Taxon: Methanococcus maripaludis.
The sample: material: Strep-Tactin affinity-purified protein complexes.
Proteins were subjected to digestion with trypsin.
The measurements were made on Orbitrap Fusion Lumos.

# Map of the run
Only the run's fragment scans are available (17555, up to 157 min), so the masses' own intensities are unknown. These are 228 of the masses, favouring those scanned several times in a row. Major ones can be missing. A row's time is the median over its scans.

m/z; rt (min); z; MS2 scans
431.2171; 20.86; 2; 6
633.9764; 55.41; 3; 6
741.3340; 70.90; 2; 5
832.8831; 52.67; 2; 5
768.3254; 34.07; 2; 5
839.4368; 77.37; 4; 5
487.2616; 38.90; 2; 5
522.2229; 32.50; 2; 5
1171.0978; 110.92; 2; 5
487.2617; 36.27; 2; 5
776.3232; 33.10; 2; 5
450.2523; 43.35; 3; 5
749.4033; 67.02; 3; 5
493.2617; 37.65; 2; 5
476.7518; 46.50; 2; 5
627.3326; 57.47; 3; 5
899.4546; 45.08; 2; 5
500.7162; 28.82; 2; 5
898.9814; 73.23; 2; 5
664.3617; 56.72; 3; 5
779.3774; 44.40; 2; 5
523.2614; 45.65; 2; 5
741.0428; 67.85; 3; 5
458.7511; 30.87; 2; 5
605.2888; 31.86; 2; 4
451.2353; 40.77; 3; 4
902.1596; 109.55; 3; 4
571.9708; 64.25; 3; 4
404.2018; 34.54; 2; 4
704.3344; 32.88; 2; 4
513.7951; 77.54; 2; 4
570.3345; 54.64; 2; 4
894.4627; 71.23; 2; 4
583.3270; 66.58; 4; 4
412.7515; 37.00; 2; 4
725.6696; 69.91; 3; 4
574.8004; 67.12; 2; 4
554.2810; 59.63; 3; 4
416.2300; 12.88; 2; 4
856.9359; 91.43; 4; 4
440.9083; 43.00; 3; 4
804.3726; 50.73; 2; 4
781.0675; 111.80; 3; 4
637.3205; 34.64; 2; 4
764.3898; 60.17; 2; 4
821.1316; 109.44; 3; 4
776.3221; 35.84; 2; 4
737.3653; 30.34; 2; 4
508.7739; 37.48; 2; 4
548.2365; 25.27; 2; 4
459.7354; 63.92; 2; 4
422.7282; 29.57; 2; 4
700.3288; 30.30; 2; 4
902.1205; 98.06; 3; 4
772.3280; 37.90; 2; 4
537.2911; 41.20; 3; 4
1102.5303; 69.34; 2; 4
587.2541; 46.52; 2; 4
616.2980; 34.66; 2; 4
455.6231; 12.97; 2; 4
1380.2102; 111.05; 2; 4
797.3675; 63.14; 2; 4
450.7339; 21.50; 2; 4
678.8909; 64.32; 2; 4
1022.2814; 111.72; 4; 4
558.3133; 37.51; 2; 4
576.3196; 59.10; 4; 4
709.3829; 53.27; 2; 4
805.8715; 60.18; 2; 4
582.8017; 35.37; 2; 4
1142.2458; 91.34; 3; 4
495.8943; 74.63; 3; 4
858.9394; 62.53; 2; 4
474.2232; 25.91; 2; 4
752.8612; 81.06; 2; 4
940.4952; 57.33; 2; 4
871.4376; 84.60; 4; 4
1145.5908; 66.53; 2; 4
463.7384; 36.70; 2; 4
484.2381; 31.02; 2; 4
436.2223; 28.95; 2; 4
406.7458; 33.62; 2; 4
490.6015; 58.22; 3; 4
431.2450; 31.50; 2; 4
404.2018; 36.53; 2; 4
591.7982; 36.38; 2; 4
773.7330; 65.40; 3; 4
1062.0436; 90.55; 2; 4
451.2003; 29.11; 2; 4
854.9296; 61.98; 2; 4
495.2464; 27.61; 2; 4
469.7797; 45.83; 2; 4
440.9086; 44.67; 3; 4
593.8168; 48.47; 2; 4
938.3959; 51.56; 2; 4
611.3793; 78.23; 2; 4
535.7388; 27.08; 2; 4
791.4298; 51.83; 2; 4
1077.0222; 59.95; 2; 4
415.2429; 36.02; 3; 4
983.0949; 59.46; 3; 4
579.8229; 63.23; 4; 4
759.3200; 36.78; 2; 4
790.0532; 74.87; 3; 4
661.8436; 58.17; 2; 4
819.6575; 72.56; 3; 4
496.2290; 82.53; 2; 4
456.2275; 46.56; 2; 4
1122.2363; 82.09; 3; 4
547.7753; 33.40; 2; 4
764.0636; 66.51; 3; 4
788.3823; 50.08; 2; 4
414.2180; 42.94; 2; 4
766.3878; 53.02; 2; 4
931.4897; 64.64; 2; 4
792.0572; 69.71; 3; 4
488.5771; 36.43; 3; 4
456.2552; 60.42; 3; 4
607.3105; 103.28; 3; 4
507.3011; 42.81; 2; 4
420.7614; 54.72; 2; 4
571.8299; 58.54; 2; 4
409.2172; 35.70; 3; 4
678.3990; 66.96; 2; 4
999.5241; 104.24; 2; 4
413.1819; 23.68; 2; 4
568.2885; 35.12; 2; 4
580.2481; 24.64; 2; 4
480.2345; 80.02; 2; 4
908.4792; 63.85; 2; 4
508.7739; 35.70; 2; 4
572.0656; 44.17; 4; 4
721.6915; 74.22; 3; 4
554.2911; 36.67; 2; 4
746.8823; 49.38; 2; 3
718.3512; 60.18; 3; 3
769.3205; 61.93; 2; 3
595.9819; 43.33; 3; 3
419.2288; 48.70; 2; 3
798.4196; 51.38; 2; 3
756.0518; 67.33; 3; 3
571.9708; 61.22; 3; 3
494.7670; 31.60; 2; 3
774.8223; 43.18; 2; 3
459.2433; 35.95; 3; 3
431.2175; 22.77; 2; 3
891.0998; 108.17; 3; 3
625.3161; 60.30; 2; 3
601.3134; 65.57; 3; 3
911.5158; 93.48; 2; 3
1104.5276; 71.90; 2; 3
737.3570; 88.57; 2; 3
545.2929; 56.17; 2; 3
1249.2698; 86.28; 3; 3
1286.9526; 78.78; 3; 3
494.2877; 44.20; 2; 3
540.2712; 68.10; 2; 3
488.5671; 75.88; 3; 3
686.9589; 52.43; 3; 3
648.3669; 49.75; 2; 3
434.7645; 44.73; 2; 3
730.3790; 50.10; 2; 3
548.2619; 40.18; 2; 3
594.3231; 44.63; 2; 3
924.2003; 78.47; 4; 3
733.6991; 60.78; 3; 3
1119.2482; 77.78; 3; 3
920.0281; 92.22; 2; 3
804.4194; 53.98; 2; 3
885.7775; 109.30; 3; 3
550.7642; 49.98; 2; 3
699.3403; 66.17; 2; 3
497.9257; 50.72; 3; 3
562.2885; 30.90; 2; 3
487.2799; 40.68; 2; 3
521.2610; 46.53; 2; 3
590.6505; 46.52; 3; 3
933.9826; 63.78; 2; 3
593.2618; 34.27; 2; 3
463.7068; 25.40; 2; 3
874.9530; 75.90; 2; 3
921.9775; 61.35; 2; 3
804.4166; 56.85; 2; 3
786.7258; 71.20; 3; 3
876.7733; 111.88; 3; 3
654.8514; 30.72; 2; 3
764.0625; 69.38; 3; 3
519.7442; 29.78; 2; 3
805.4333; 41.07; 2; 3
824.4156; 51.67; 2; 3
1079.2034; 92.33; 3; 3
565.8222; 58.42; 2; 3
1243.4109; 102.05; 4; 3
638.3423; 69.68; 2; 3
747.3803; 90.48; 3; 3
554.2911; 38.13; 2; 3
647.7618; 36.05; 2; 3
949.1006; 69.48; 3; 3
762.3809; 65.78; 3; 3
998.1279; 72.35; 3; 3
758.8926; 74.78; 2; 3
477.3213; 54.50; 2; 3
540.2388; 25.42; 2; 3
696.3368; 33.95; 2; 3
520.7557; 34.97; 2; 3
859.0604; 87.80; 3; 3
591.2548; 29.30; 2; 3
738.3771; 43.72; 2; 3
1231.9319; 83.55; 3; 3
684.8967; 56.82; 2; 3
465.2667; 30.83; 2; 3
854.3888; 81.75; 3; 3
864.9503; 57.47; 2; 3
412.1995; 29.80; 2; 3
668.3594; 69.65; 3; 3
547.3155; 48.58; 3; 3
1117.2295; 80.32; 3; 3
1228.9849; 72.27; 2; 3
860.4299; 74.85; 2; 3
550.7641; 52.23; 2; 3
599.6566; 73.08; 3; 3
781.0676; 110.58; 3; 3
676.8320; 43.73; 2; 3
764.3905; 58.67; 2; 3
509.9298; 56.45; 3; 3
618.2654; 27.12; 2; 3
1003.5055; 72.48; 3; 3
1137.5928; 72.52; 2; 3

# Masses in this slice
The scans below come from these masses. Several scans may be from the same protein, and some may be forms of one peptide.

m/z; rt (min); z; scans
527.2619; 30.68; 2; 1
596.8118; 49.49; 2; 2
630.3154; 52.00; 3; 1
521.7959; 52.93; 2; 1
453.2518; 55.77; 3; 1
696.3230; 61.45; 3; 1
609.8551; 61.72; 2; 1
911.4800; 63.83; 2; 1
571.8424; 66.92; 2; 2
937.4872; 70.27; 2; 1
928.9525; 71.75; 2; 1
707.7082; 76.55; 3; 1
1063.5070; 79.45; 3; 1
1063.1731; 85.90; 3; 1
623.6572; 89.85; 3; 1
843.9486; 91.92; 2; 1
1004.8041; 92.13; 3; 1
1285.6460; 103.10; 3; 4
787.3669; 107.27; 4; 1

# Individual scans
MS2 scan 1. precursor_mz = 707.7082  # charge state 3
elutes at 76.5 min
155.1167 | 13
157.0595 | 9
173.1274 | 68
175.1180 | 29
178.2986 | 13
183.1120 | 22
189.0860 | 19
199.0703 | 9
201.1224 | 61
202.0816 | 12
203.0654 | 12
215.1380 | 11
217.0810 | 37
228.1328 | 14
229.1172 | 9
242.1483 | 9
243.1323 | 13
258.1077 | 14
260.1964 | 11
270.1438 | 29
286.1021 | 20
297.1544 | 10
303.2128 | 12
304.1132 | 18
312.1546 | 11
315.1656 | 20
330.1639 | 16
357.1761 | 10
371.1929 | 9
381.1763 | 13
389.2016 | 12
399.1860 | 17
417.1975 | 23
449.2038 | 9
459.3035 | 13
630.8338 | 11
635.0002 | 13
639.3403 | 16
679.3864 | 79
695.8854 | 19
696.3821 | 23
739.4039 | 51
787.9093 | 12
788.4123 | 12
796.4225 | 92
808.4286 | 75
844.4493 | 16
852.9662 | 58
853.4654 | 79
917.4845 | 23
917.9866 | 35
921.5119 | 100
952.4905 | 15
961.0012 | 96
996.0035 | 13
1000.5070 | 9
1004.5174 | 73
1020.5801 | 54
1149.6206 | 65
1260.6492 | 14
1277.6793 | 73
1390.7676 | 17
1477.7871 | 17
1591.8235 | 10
Peptide call: LSSELNSLQEVLEGYKRR - 99%
Fragment ions: a2 at 173.1274, y1 at 175.1180, b2-H2O at 183.1120, int. SE-CO at 189.0860, int. SE-H2O at 199.0703, b2 at 201.1224, int. NS at 202.0816, int. EL-CO at 215.1380, int. SE at 217.0810, int. LN at 228.1328, int. EV at 229.1172, int. LQ at 242.1483, int. EL at 243.1323, int. QE at 258.1077, b3-H2O at 270.1438, int. SSE-H2O at 286.1021, int. LNS-H2O at 297.1544, int. SSE at 304.1132, int. SEL-H2O at 312.1546, int. LNS at 315.1656, int. SEL at 330.1639, int. ELN at 357.1761, a4 at 389.2016, b4-H2O at 399.1860, b4 at 417.1975, y3 at 459.3035, y10-NH3++ at 630.8338, y10++ at 639.3403, y5 at 679.3864, y11++ at 695.8854, y11++ 13C at 696.3821, y12++ at 739.4039, y13-NH3++ at 787.9093, y13-NH3++ 13C at 788.4123, y13++ at 796.4225, y6 at 808.4286, b8 at 844.4493, y14++ at 852.9662, y14++ 13C at 853.4654, y15++ at 917.4845, y15++ 13C at 917.9866, y7 at 921.5119, y16-NH3++ at 952.4905, y16++ at 961.0012, y17-NH3++ at 996.0035, y17++ at 1004.5174, y8 at 1020.5801, y9 at 1149.6206, y10-NH3 at 1260.6492, y10 at 1277.6793, y11 at 1390.7676, y12 at 1477.7871, y13 at 1591.8235

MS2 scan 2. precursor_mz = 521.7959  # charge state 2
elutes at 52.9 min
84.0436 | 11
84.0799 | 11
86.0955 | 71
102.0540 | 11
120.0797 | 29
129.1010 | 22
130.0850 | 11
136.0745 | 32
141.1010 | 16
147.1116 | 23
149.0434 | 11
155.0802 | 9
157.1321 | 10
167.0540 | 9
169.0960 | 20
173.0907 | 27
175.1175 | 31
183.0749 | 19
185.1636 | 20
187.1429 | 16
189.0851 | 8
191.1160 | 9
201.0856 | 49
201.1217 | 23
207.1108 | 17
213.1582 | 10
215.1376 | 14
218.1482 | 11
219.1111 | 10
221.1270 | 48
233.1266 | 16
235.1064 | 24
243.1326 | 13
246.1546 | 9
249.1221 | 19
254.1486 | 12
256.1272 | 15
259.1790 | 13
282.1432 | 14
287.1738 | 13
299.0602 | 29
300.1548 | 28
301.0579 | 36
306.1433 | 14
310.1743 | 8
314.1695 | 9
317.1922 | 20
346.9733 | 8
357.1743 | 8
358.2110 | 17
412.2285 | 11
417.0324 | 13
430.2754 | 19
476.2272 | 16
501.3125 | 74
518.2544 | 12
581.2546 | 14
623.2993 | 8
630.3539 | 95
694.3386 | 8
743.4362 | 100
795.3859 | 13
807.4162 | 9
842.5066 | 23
Peptide call: EAVLEALAAR - 99%
Protein: Putative DNA helicase (HNP90_000411, A0A7J9PEK3)
Fragment ions: Imm-E-H2O at 84.0436, Imm-L/I at 86.0955, a1 at 102.0540, a2 at 173.0907, y1 at 175.1175, b2-H2O at 183.0749, int. VL-CO at 185.1636, b2 at 201.0856, int. VL at 213.1582, int. LE-CO at 215.1376, int. LE at 243.1326, y2 at 246.1546, b3-H2O at 282.1432, b3 at 300.1548, int. LEA at 314.1695, y3 at 317.1922, y4 at 430.2754, y5 at 501.3125, y6 at 630.3539, y7 at 743.4362, y8 at 842.5066

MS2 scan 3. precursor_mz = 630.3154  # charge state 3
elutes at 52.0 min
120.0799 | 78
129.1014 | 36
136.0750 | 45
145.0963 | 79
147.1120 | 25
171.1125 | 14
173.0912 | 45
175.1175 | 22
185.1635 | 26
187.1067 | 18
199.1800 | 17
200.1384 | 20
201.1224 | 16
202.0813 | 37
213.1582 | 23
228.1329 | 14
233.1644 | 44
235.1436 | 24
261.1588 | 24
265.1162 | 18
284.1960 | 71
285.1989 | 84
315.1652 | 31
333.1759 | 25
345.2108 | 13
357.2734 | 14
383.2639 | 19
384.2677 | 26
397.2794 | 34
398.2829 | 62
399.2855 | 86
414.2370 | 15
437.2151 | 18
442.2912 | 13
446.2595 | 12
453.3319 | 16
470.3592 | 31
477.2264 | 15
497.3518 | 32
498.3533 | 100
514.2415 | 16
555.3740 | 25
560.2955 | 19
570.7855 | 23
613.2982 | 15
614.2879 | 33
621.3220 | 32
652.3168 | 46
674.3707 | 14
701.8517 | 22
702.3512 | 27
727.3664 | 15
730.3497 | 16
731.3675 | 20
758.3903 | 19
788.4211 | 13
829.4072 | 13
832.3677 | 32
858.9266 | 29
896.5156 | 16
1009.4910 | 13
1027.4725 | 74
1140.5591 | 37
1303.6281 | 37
Peptide call: TASNLVYLGNELHSNEK - 99%
Protein: Lon protease 2 (lon2, A0A2L1CCV7)
Fragment ions: y1-H2O at 129.1014, Imm-Y at 136.0750, a2 at 145.0963, y1 at 147.1120, b2 at 173.0912, int. SNL at 315.1652, y4 at 477.2264, y9++ at 514.2415, y10++ at 570.7855, y5 at 614.2879, y11++ at 652.3168, y12++ at 701.8517, y12++ 13C at 702.3512, y6 at 727.3664, b7-H2O at 731.3675, y13++ at 758.3903, y15++ at 858.9266, y9 at 1027.4725, y10 at 1140.5591, y11 at 1303.6281

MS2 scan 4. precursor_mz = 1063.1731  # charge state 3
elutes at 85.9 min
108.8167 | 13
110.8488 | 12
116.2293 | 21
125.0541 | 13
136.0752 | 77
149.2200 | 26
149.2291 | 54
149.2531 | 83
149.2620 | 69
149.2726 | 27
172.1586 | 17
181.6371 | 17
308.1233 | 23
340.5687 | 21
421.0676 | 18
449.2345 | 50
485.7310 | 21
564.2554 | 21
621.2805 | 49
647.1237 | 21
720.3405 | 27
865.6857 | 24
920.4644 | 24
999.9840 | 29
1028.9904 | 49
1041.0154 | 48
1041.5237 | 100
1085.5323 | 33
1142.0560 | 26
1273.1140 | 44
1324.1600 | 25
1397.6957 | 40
Peptide call: no reliable match

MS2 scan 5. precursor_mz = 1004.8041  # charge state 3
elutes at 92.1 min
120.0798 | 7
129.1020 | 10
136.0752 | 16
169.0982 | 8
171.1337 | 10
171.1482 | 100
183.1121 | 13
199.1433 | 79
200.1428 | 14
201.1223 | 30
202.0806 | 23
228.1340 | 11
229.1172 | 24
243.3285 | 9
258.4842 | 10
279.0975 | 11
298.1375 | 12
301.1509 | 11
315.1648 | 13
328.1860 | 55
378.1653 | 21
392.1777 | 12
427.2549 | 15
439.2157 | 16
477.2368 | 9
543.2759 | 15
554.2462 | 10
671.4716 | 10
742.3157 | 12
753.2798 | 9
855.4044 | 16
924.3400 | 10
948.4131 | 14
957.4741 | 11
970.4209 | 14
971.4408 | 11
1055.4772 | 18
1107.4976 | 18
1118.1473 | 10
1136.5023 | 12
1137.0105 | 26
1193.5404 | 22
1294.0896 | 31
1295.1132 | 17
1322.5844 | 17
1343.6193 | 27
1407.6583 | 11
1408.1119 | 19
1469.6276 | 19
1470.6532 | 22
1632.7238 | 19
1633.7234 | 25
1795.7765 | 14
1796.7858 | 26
Peptide call: VVEVSNIYDVVYYFTNHDISTDYEK - 99%
Protein: Lon protease 2 (lon2, A0A2L1CCV7)
Fragment ions: Imm-F at 120.0798, y1-H2O at 129.1020, Imm-Y at 136.0752, a2 at 171.1482, int. IS-H2O at 183.1121, b2 at 199.1433, int. IS at 201.1223, int. SN at 202.0806, int. NI at 228.1340, int. VE at 229.1172, int. YD at 279.0975, int. VSN at 301.1509, int. SNI at 315.1648, b3 at 328.1860, int. YDV at 378.1653, int. IYD at 392.1777, b4 at 427.2549, y3 at 439.2157, int. YDVV at 477.2368, y4 at 554.2462, y6 at 742.3157, y7 at 855.4044, y8 at 970.4209, y9 at 1107.4976, y18++ at 1136.5023, y18++ 13C at 1137.0105, y11 at 1322.5844, y23++ at 1407.6583, y12 at 1469.6276, y13 at 1632.7238, y13 13C at 1633.7234, y14 at 1795.7765, y14 13C at 1796.7858

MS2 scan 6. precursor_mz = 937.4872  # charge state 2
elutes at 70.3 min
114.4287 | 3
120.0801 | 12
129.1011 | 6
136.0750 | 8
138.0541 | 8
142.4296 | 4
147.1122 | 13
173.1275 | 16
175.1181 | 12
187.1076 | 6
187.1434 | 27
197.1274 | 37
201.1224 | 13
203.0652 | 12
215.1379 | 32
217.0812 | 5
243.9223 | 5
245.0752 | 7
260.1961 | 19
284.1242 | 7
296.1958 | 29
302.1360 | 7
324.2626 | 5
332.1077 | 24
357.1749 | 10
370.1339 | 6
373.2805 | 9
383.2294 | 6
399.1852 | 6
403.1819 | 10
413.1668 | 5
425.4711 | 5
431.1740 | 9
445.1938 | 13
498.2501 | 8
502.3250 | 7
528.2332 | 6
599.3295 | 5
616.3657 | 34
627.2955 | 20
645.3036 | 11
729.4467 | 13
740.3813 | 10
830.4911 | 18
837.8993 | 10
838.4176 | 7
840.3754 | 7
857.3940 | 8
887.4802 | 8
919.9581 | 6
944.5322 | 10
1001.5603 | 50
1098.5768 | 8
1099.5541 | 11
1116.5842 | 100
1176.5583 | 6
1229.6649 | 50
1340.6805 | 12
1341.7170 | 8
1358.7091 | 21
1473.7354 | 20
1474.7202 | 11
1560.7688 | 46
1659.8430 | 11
Peptide call: LTVSDEIDGNTINELLK - 99%
Protein: Uncharacterized protein (MMP1653, Q6LWQ4)
Fragment ions: y1-H2O at 129.1011, y1 at 147.1122, int. TV-CO at 173.1275, int. VS at 187.1076, a2 at 187.1434, b2-H2O at 197.1274, int. TV at 201.1224, int. SD at 203.0652, b2 at 215.1379, int. DE-CO at 217.0812, int. DE at 245.0752, y2 at 260.1961, b3-H2O at 296.1958, int. SDE at 332.1077, int. INE at 357.1749, y3 at 373.2805, b4-H2O at 383.2294, int. TVSD at 403.1819, int. VSDE at 431.1740, int. SDEI at 445.1938, b5-H2O at 498.2501, y4 at 502.3250, y5-NH3 at 599.3295, y5 at 616.3657, b6-H2O at 627.2955, b6 at 645.3036, y6 at 729.4467, b7-H2O at 740.3813, y7 at 830.4911, y8 at 944.5322, y9 at 1001.5603, y10-H2O at 1098.5768, y10-NH3 at 1099.5541, y10 at 1116.5842, y11 at 1229.6649, y12-H2O at 1340.6805, y12 at 1358.7091, y13 at 1473.7354, y14 at 1560.7688, y15 at 1659.8430

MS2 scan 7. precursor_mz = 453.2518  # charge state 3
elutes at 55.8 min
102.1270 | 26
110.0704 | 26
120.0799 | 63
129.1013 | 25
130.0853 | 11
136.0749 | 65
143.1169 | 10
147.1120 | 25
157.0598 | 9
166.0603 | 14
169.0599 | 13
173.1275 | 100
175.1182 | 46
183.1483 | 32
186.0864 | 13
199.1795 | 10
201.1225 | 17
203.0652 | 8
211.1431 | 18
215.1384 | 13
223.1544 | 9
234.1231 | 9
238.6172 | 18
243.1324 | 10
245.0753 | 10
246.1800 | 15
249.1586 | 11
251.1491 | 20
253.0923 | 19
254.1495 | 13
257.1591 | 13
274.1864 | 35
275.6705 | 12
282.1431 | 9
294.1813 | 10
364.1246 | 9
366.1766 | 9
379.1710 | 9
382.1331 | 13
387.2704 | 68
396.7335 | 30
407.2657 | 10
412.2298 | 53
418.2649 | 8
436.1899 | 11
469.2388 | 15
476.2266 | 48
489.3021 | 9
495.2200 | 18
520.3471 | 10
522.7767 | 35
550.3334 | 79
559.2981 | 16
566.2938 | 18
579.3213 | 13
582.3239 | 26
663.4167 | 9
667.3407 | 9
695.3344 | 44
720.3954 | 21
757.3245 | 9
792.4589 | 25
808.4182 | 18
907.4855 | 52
Peptide call: SILHDEIYLVR - 50%; else SIIHDEIYLVR - 50%
These differ only by I and L, which have the same mass.
Protein: Uncharacterized protein (MMP1653, Q6LWQ4)
Fragment ions for the leading candidate: Imm-H at 110.0704, Imm-Y at 136.0749, a2 at 173.1275, y1 at 175.1182, b2 at 201.1225, int. EI-CO at 215.1384, int. LH-CO at 223.1544, int. EI at 243.1324, int. DE at 245.0753, int. LH at 251.1491, int. HD at 253.0923, y2-NH3 at 257.1591, y2 at 274.1864, y4++ at 275.6705, int. HDE-H2O at 364.1246, int. LHD at 366.1766, int. HDE at 382.1331, y3 at 387.2704, y6++ at 396.7335, int. IYLV at 489.3021, int. LHDE at 495.2200, y8++ at 522.7767, y4 at 550.3334, b5 at 566.2938, y9++ at 579.3213, y5 at 663.4167, a6 at 667.3407, b6 at 695.3344, y6 at 792.4589, b7 at 808.4182, y7 at 907.4855

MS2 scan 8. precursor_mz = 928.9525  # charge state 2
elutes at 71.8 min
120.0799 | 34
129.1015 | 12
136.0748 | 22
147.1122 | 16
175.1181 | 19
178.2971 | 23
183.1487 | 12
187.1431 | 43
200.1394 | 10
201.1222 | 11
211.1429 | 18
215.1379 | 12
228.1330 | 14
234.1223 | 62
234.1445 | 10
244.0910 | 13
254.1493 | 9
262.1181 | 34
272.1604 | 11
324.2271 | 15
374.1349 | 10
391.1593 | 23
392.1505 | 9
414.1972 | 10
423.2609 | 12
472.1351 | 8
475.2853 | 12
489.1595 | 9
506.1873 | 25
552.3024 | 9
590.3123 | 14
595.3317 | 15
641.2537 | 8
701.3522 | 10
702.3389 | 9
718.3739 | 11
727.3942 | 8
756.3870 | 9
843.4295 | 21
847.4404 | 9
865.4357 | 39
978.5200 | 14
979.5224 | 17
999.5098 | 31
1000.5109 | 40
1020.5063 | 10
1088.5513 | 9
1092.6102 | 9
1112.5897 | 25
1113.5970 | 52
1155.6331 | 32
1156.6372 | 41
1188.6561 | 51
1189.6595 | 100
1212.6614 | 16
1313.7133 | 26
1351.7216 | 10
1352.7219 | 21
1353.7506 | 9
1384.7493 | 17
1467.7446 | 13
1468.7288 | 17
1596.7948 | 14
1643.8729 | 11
Peptide call: NFEDYPLIFQDQLSK - 99%
Protein: Uncharacterized protein (MMP1653, Q6LWQ4)
Fragment ions: Imm-F at 120.0799, y1-H2O at 129.1015, Imm-Y at 136.0748, y1 at 147.1122, a2 at 234.1223, y2 at 234.1445, b2 at 262.1181, int. PLI at 324.2271, b3-NH3 at 374.1349, b3 at 391.1593, y4 at 475.2853, b4-NH3 at 489.1595, b4 at 506.1873, y5 at 590.3123, y6 at 718.3739, y7 at 865.4357, y8 at 978.5200, y10 at 1188.6561, y11 at 1351.7216

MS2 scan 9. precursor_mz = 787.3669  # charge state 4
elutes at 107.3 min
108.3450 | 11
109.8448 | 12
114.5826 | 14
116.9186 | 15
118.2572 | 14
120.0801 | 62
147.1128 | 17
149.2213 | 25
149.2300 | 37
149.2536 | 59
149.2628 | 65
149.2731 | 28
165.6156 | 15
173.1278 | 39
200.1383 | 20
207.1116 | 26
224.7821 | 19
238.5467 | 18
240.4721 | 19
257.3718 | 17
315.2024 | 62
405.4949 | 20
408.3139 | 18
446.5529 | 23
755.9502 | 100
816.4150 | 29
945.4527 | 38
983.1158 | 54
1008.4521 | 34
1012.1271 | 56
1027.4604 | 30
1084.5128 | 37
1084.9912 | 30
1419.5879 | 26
Peptide call: unknown

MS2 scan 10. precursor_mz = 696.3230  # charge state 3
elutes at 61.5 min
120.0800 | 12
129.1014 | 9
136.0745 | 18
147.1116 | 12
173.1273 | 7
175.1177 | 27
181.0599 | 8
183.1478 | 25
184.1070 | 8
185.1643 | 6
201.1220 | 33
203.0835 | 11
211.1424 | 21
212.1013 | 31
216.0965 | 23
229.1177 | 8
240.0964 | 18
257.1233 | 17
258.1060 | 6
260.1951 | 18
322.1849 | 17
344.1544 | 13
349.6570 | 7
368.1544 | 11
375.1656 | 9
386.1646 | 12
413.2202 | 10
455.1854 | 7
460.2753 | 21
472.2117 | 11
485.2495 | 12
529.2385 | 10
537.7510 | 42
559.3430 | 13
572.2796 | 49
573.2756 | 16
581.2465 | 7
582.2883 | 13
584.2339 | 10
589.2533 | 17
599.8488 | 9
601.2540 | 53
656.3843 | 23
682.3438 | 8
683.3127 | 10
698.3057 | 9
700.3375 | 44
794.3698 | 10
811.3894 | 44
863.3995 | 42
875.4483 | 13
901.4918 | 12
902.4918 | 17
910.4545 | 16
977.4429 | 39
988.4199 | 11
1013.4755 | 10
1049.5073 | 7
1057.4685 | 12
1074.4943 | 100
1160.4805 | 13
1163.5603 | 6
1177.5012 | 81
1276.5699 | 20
Peptide call: SQQQEPLVCPNYQSYFR - 99%
Fragment ions: Imm-F at 120.0800, Imm-Y at 136.0745, y1 at 175.1177, int. PL-CO at 183.1478, int. PN-CO at 184.1070, int. VC at 203.0835, int. PL at 211.1424, int. PN at 212.1013, b2 at 216.0965, int. QE-H2O at 240.0964, int. QQ at 257.1233, int. QE at 258.1060, y2 at 322.1849, b3 at 344.1544, int. QQE-H2O at 368.1544, int. PNY at 375.1656, int. QQE at 386.1646, int. PLVC at 413.2202, b4-NH3 at 455.1854, b4 at 472.2117, y3 at 485.2495, y8-NH3++ at 529.2385, y8++ at 537.7510, y4 at 572.2796, y9++ at 589.2533, b5 at 601.2540, y5-NH3 at 683.3127, b6 at 698.3057, y5 at 700.3375, b7-NH3 at 794.3698, b7 at 811.3894, y6 at 863.3995, b8 at 910.4545, y7 at 977.4429, y8-NH3 at 1057.4685, y8 at 1074.4943, y9-NH3 at 1160.4805, y9 at 1177.5012, y10 at 1276.5699

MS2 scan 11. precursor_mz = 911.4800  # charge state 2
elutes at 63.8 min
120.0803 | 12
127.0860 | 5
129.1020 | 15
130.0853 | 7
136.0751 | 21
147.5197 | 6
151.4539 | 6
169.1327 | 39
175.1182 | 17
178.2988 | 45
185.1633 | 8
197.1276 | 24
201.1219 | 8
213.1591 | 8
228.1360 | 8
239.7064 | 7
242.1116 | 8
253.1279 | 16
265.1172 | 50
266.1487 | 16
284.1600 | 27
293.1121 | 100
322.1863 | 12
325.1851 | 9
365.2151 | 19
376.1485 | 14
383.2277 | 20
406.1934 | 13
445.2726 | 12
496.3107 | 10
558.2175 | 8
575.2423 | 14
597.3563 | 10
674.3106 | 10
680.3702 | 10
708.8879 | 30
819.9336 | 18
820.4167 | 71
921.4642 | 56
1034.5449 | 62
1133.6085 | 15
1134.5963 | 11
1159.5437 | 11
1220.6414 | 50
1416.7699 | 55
Peptide call: YEIPVSVITPYDAQVK - 99%
Protein: Putative DNA helicase (HNP90_000411, A0A7J9PEK3)
Fragment ions: y1-H2O at 129.1020, y1-NH3 at 130.0853, Imm-Y at 136.0751, int. PV-CO at 169.1327, int. VI-CO at 185.1633, int. PV at 197.1276, int. VI at 213.1591, a2 at 265.1172, int. PVS-H2O at 266.1487, int. PVS at 284.1600, b2 at 293.1121, int. PYD at 376.1485, int. PVSV at 383.2277, b3 at 406.1934, y4 at 445.2726, int. PVSVI at 496.3107, int. PYDAQ at 575.2423, int. PVSVIT at 597.3563, int. PYDAQV at 674.3106, y13++ at 708.8879, y7 at 820.4167, y8 at 921.4642, y9 at 1034.5449, y10 at 1133.6085, y11 at 1220.6414, y13 at 1416.7699

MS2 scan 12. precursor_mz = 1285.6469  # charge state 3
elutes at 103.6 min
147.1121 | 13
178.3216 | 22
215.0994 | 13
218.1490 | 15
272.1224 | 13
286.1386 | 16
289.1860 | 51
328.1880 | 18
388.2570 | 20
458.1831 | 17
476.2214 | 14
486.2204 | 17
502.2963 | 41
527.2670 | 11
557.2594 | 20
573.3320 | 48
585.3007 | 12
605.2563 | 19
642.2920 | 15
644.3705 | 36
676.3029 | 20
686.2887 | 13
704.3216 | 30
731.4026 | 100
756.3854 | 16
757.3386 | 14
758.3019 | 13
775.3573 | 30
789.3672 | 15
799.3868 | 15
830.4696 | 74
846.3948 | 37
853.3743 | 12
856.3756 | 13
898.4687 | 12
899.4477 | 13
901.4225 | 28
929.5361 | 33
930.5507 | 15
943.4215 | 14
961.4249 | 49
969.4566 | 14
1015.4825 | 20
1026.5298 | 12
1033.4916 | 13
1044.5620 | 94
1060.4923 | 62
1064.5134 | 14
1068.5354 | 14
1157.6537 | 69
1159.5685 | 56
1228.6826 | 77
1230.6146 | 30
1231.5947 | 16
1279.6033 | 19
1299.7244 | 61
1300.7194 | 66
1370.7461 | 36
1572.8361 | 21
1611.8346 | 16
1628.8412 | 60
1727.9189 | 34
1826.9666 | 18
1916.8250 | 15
Peptide call: unknown

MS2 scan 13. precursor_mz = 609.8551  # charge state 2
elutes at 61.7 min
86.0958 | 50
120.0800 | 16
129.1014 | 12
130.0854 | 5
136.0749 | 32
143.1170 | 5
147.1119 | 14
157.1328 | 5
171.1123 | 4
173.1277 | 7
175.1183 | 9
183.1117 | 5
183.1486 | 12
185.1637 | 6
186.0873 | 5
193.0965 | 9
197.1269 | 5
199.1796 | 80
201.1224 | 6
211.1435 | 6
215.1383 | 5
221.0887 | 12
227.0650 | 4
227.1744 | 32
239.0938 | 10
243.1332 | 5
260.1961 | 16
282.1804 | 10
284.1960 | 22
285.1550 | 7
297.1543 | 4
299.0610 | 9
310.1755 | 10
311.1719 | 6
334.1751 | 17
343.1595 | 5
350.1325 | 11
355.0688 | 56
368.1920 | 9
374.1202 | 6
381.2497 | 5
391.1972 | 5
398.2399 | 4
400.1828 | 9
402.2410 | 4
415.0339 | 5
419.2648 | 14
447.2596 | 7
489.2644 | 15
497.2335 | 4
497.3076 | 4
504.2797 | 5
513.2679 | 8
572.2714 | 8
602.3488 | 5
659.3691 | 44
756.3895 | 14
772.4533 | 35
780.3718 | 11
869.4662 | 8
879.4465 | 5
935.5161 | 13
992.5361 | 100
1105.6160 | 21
Peptide call: ILGYLGINDIK - 99%
Protein: Uncharacterized protein (MMP1653, Q6LWQ4)
Fragment ions: Imm-L/I at 86.0958, y1-H2O at 129.1014, y1-NH3 at 130.0854, Imm-Y at 136.0749, int. LG-CO at 143.1170, y1 at 147.1119, int. LG at 171.1123, a2 at 199.1796, b2 at 227.1744, y2 at 260.1961, b3 at 284.1960, int. GIN at 285.1550, int. LGY at 334.1751, int. IND at 343.1595, int. GYLG at 391.1972, int. LGIN at 398.2399, int. GIND at 400.1828, a4 at 419.2648, b4 at 447.2596, y4 at 489.2644, y5 at 602.3488, y6 at 659.3691, y7 at 772.4533, y8 at 935.5161, y9 at 992.5361, y10 at 1105.6160

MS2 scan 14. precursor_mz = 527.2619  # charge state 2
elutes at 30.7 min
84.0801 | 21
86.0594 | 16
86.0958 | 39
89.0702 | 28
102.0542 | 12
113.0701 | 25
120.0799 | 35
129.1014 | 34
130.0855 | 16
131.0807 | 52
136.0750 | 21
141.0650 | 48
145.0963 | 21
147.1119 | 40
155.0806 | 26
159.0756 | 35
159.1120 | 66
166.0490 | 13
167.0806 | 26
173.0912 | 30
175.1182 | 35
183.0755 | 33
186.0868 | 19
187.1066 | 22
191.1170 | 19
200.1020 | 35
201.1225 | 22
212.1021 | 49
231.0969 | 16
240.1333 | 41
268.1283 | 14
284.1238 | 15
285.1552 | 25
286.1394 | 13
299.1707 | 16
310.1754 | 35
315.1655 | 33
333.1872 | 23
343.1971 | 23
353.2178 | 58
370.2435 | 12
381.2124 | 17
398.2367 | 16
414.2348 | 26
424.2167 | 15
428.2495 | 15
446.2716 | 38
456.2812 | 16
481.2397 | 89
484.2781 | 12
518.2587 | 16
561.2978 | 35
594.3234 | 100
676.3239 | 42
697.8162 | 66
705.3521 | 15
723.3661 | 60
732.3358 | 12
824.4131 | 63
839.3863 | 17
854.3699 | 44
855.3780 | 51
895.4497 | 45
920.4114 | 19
Peptide call: GTATEIGNYK - 99%
Protein: Uncharacterized protein (HNP87_001661, A0A7J9NQ35)
Fragment ions: Imm-K-NH3 at 84.0801, Imm-L/I at 86.0958, Imm-E at 102.0542, y1-H2O at 129.1014, y1-NH3 at 130.0855, a2 at 131.0807, Imm-Y at 136.0750, b2-H2O at 141.0650, y1 at 147.1119, b2 at 159.0756, b3-H2O at 212.1021, int. IGN at 285.1552, y2 at 310.1754, y3 at 424.2167, y4 at 481.2397, p-H2O++ at 518.2587, y5 at 594.3234, y6-H2O at 705.3521, y6 at 723.3661, y7 at 824.4131, y8 at 895.4497

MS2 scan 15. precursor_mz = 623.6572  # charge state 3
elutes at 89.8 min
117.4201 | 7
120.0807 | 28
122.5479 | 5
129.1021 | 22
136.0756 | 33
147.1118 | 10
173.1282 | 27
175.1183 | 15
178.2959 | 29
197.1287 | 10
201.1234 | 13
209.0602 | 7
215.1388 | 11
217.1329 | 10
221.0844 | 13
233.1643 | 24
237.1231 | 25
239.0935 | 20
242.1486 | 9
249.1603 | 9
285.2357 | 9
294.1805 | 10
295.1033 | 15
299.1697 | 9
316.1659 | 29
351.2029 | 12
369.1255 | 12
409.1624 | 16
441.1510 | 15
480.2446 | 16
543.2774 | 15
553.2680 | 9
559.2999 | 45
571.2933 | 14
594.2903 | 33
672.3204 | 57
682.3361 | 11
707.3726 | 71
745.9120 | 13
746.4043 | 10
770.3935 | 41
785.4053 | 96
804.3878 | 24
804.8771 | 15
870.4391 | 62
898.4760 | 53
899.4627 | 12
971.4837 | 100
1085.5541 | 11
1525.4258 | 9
Peptide call: KDGLEEIITYLNEGFK - 99%
Protein: Uncharacterized protein (MMP1653, Q6LWQ4)
Fragment ions: Imm-F at 120.0807, y1-H2O at 129.1021, Imm-Y at 136.0756, y1 at 147.1118, int. IT-H2O at 197.1287, int. IT at 215.1388, y2 at 294.1805, y3 at 351.2029, y4 at 480.2446, b5 at 543.2774, y5 at 594.2903, b6 at 672.3204, y6 at 707.3726, b7 at 785.4053, y7 at 870.4391, y8 at 971.4837

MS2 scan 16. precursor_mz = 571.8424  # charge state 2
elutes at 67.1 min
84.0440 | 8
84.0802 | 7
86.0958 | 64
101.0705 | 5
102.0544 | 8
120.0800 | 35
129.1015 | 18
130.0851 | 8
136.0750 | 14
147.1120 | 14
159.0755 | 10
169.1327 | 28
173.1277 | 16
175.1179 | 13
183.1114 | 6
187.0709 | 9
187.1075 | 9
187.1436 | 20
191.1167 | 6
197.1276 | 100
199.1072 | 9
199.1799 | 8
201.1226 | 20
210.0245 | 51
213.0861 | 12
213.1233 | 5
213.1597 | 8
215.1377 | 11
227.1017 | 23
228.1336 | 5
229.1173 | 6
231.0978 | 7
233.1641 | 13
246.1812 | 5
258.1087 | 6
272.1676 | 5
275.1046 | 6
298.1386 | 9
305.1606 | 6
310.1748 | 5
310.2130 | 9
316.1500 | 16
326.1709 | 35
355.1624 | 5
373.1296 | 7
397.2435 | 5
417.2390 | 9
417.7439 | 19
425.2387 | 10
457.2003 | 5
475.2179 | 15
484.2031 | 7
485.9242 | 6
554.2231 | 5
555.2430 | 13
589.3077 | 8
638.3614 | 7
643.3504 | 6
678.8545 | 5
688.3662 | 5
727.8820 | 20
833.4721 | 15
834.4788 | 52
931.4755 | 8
Peptide call: none found

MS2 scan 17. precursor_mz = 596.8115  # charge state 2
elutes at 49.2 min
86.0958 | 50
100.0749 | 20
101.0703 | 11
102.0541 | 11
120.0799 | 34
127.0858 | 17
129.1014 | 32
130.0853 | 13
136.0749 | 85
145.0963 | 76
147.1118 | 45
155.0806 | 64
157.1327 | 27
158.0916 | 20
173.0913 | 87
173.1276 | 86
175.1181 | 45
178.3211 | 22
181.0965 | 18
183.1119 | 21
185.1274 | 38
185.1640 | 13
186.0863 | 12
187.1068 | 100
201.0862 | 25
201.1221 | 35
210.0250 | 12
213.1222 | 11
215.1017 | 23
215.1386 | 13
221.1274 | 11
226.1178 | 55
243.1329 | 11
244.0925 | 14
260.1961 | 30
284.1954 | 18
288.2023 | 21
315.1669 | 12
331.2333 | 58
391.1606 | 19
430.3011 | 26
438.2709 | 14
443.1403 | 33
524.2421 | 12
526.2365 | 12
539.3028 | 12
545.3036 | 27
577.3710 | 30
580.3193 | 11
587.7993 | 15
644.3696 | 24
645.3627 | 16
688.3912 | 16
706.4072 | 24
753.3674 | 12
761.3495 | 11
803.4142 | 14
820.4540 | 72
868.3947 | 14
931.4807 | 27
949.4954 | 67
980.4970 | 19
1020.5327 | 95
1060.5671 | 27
Peptide call: ATAENEFVALK - 85%
Fragment ions: Imm-L/I at 86.0958, Imm-E at 102.0541, Imm-F at 120.0799, y1-H2O at 129.1014, y1-NH3 at 130.0853, a2 at 145.0963, y1 at 147.1118, b2-H2O at 155.0806, int. AL-CO at 157.1327, b2 at 173.0913, int. AL at 185.1274, int. AE at 201.0862, b3-H2O at 226.1178, int. EN at 244.0925, y2 at 260.1961, int. VAL at 284.1954, y3 at 331.2333, int. NEF at 391.1606, y4 at 430.3011, y5 at 577.3710, y6 at 706.4072, y7 at 820.4540, y8-H2O at 931.4807, y8 at 949.4954, y9 at 1020.5327

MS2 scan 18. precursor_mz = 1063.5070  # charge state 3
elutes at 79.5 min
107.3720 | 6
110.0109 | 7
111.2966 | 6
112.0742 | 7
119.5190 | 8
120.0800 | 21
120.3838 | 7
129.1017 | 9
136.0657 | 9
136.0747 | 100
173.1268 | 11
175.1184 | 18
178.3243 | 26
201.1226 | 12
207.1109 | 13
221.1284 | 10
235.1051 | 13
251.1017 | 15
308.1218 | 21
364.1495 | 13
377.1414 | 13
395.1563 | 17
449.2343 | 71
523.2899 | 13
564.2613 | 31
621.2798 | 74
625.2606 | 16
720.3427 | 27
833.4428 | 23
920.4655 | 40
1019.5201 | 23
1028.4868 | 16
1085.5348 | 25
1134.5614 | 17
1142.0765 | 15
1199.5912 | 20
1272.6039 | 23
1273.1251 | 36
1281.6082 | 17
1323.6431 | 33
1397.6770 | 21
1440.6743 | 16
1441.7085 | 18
Peptide call: unknown

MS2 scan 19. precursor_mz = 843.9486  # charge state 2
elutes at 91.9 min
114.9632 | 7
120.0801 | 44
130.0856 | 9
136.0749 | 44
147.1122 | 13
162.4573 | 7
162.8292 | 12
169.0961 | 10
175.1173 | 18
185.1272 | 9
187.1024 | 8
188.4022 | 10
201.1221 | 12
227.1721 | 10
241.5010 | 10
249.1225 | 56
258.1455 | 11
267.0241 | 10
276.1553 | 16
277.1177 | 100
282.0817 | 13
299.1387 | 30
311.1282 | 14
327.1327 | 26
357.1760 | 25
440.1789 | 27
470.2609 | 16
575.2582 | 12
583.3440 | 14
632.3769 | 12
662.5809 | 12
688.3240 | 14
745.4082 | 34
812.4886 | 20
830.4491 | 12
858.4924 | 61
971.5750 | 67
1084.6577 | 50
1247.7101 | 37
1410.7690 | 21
Peptide call: FEYYLLLNELLEK - 50%; else FEYYILLNELLEK - 50%
These differ only by I and L, which have the same mass.
Protein: Uncharacterized protein (MMP1653, Q6LWQ4)
Fragment ions for the leading candidate: Imm-F at 120.0801, y1-NH3 at 130.0856, Imm-Y at 136.0749, y1 at 147.1122, a2 at 249.1225, y2-H2O at 258.1455, y2 at 276.1553, b2 at 277.1177, int. YY-CO at 299.1387, int. YY at 327.1327, int. LNE at 357.1760, b3 at 440.1789, int. LLNE at 470.2609, y6 at 745.4082, y7 at 858.4924, y8 at 971.5750, y9 at 1084.6577, y10 at 1247.7101, y11 at 1410.7690

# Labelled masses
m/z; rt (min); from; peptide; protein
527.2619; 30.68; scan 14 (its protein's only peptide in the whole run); GTATEIGNYK; Uncharacterized protein (A0A7J9NQ35) (rests on one peptide)
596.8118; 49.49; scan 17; ATAENEFVALK; -
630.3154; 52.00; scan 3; TASNLVYLGNELHSNEK; lon2
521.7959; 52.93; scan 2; EAVLEALAAR; Putative DNA helicase (A0A7J9PEK3)
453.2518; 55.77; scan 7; SILHDEIYLVR (I or L uncertain); Uncharacterized protein (Q6LWQ4)
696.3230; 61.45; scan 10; SQQQEPLVCPNYQSYFR; -
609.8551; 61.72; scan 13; ILGYLGINDIK; Uncharacterized protein (Q6LWQ4)
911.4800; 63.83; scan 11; YEIPVSVITPYDAQVK; Putative DNA helicase (A0A7J9PEK3)
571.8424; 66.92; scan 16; not assigned; -
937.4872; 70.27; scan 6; LTVSDEIDGNTINELLK; Uncharacterized protein (Q6LWQ4)
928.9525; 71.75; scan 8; NFEDYPLIFQDQLSK; Uncharacterized protein (Q6LWQ4)
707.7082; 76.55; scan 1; LSSELNSLQEVLEGYKRR; -
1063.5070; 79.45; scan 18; not assigned; -
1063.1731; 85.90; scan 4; not assigned; -
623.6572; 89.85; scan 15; KDGLEEIITYLNEGFK; Uncharacterized protein (Q6LWQ4)
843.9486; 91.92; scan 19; FEYYLLLNELLEK (I or L uncertain); Uncharacterized protein (Q6LWQ4)
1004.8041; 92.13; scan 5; VVEVSNIYDVVYYFTNHDISTDYEK; lon2
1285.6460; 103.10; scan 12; not assigned; -
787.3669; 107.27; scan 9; not assigned; -

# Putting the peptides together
- Scans 2 and 11: 2 peptides of Putative DNA helicase (HNP90_000411, A0A7J9PEK3). These scans cover residues 178-187 and 535-550 of its 633 residues.
- Scans 3 and 5: 2 peptides of Lon protease 2 (lon2, A0A2L1CCV7). These scans cover residues 200-224 and 276-292 of its 614 residues.
- Scans 6, 7, 8, 13, 15 and 19: 6 peptides of Uncharacterized protein (MMP1653, Q6LWQ4). These scans cover residues 43-53, 230-246, 273-287, 467-477, 515-527 and 690-705 of its 1036 residues.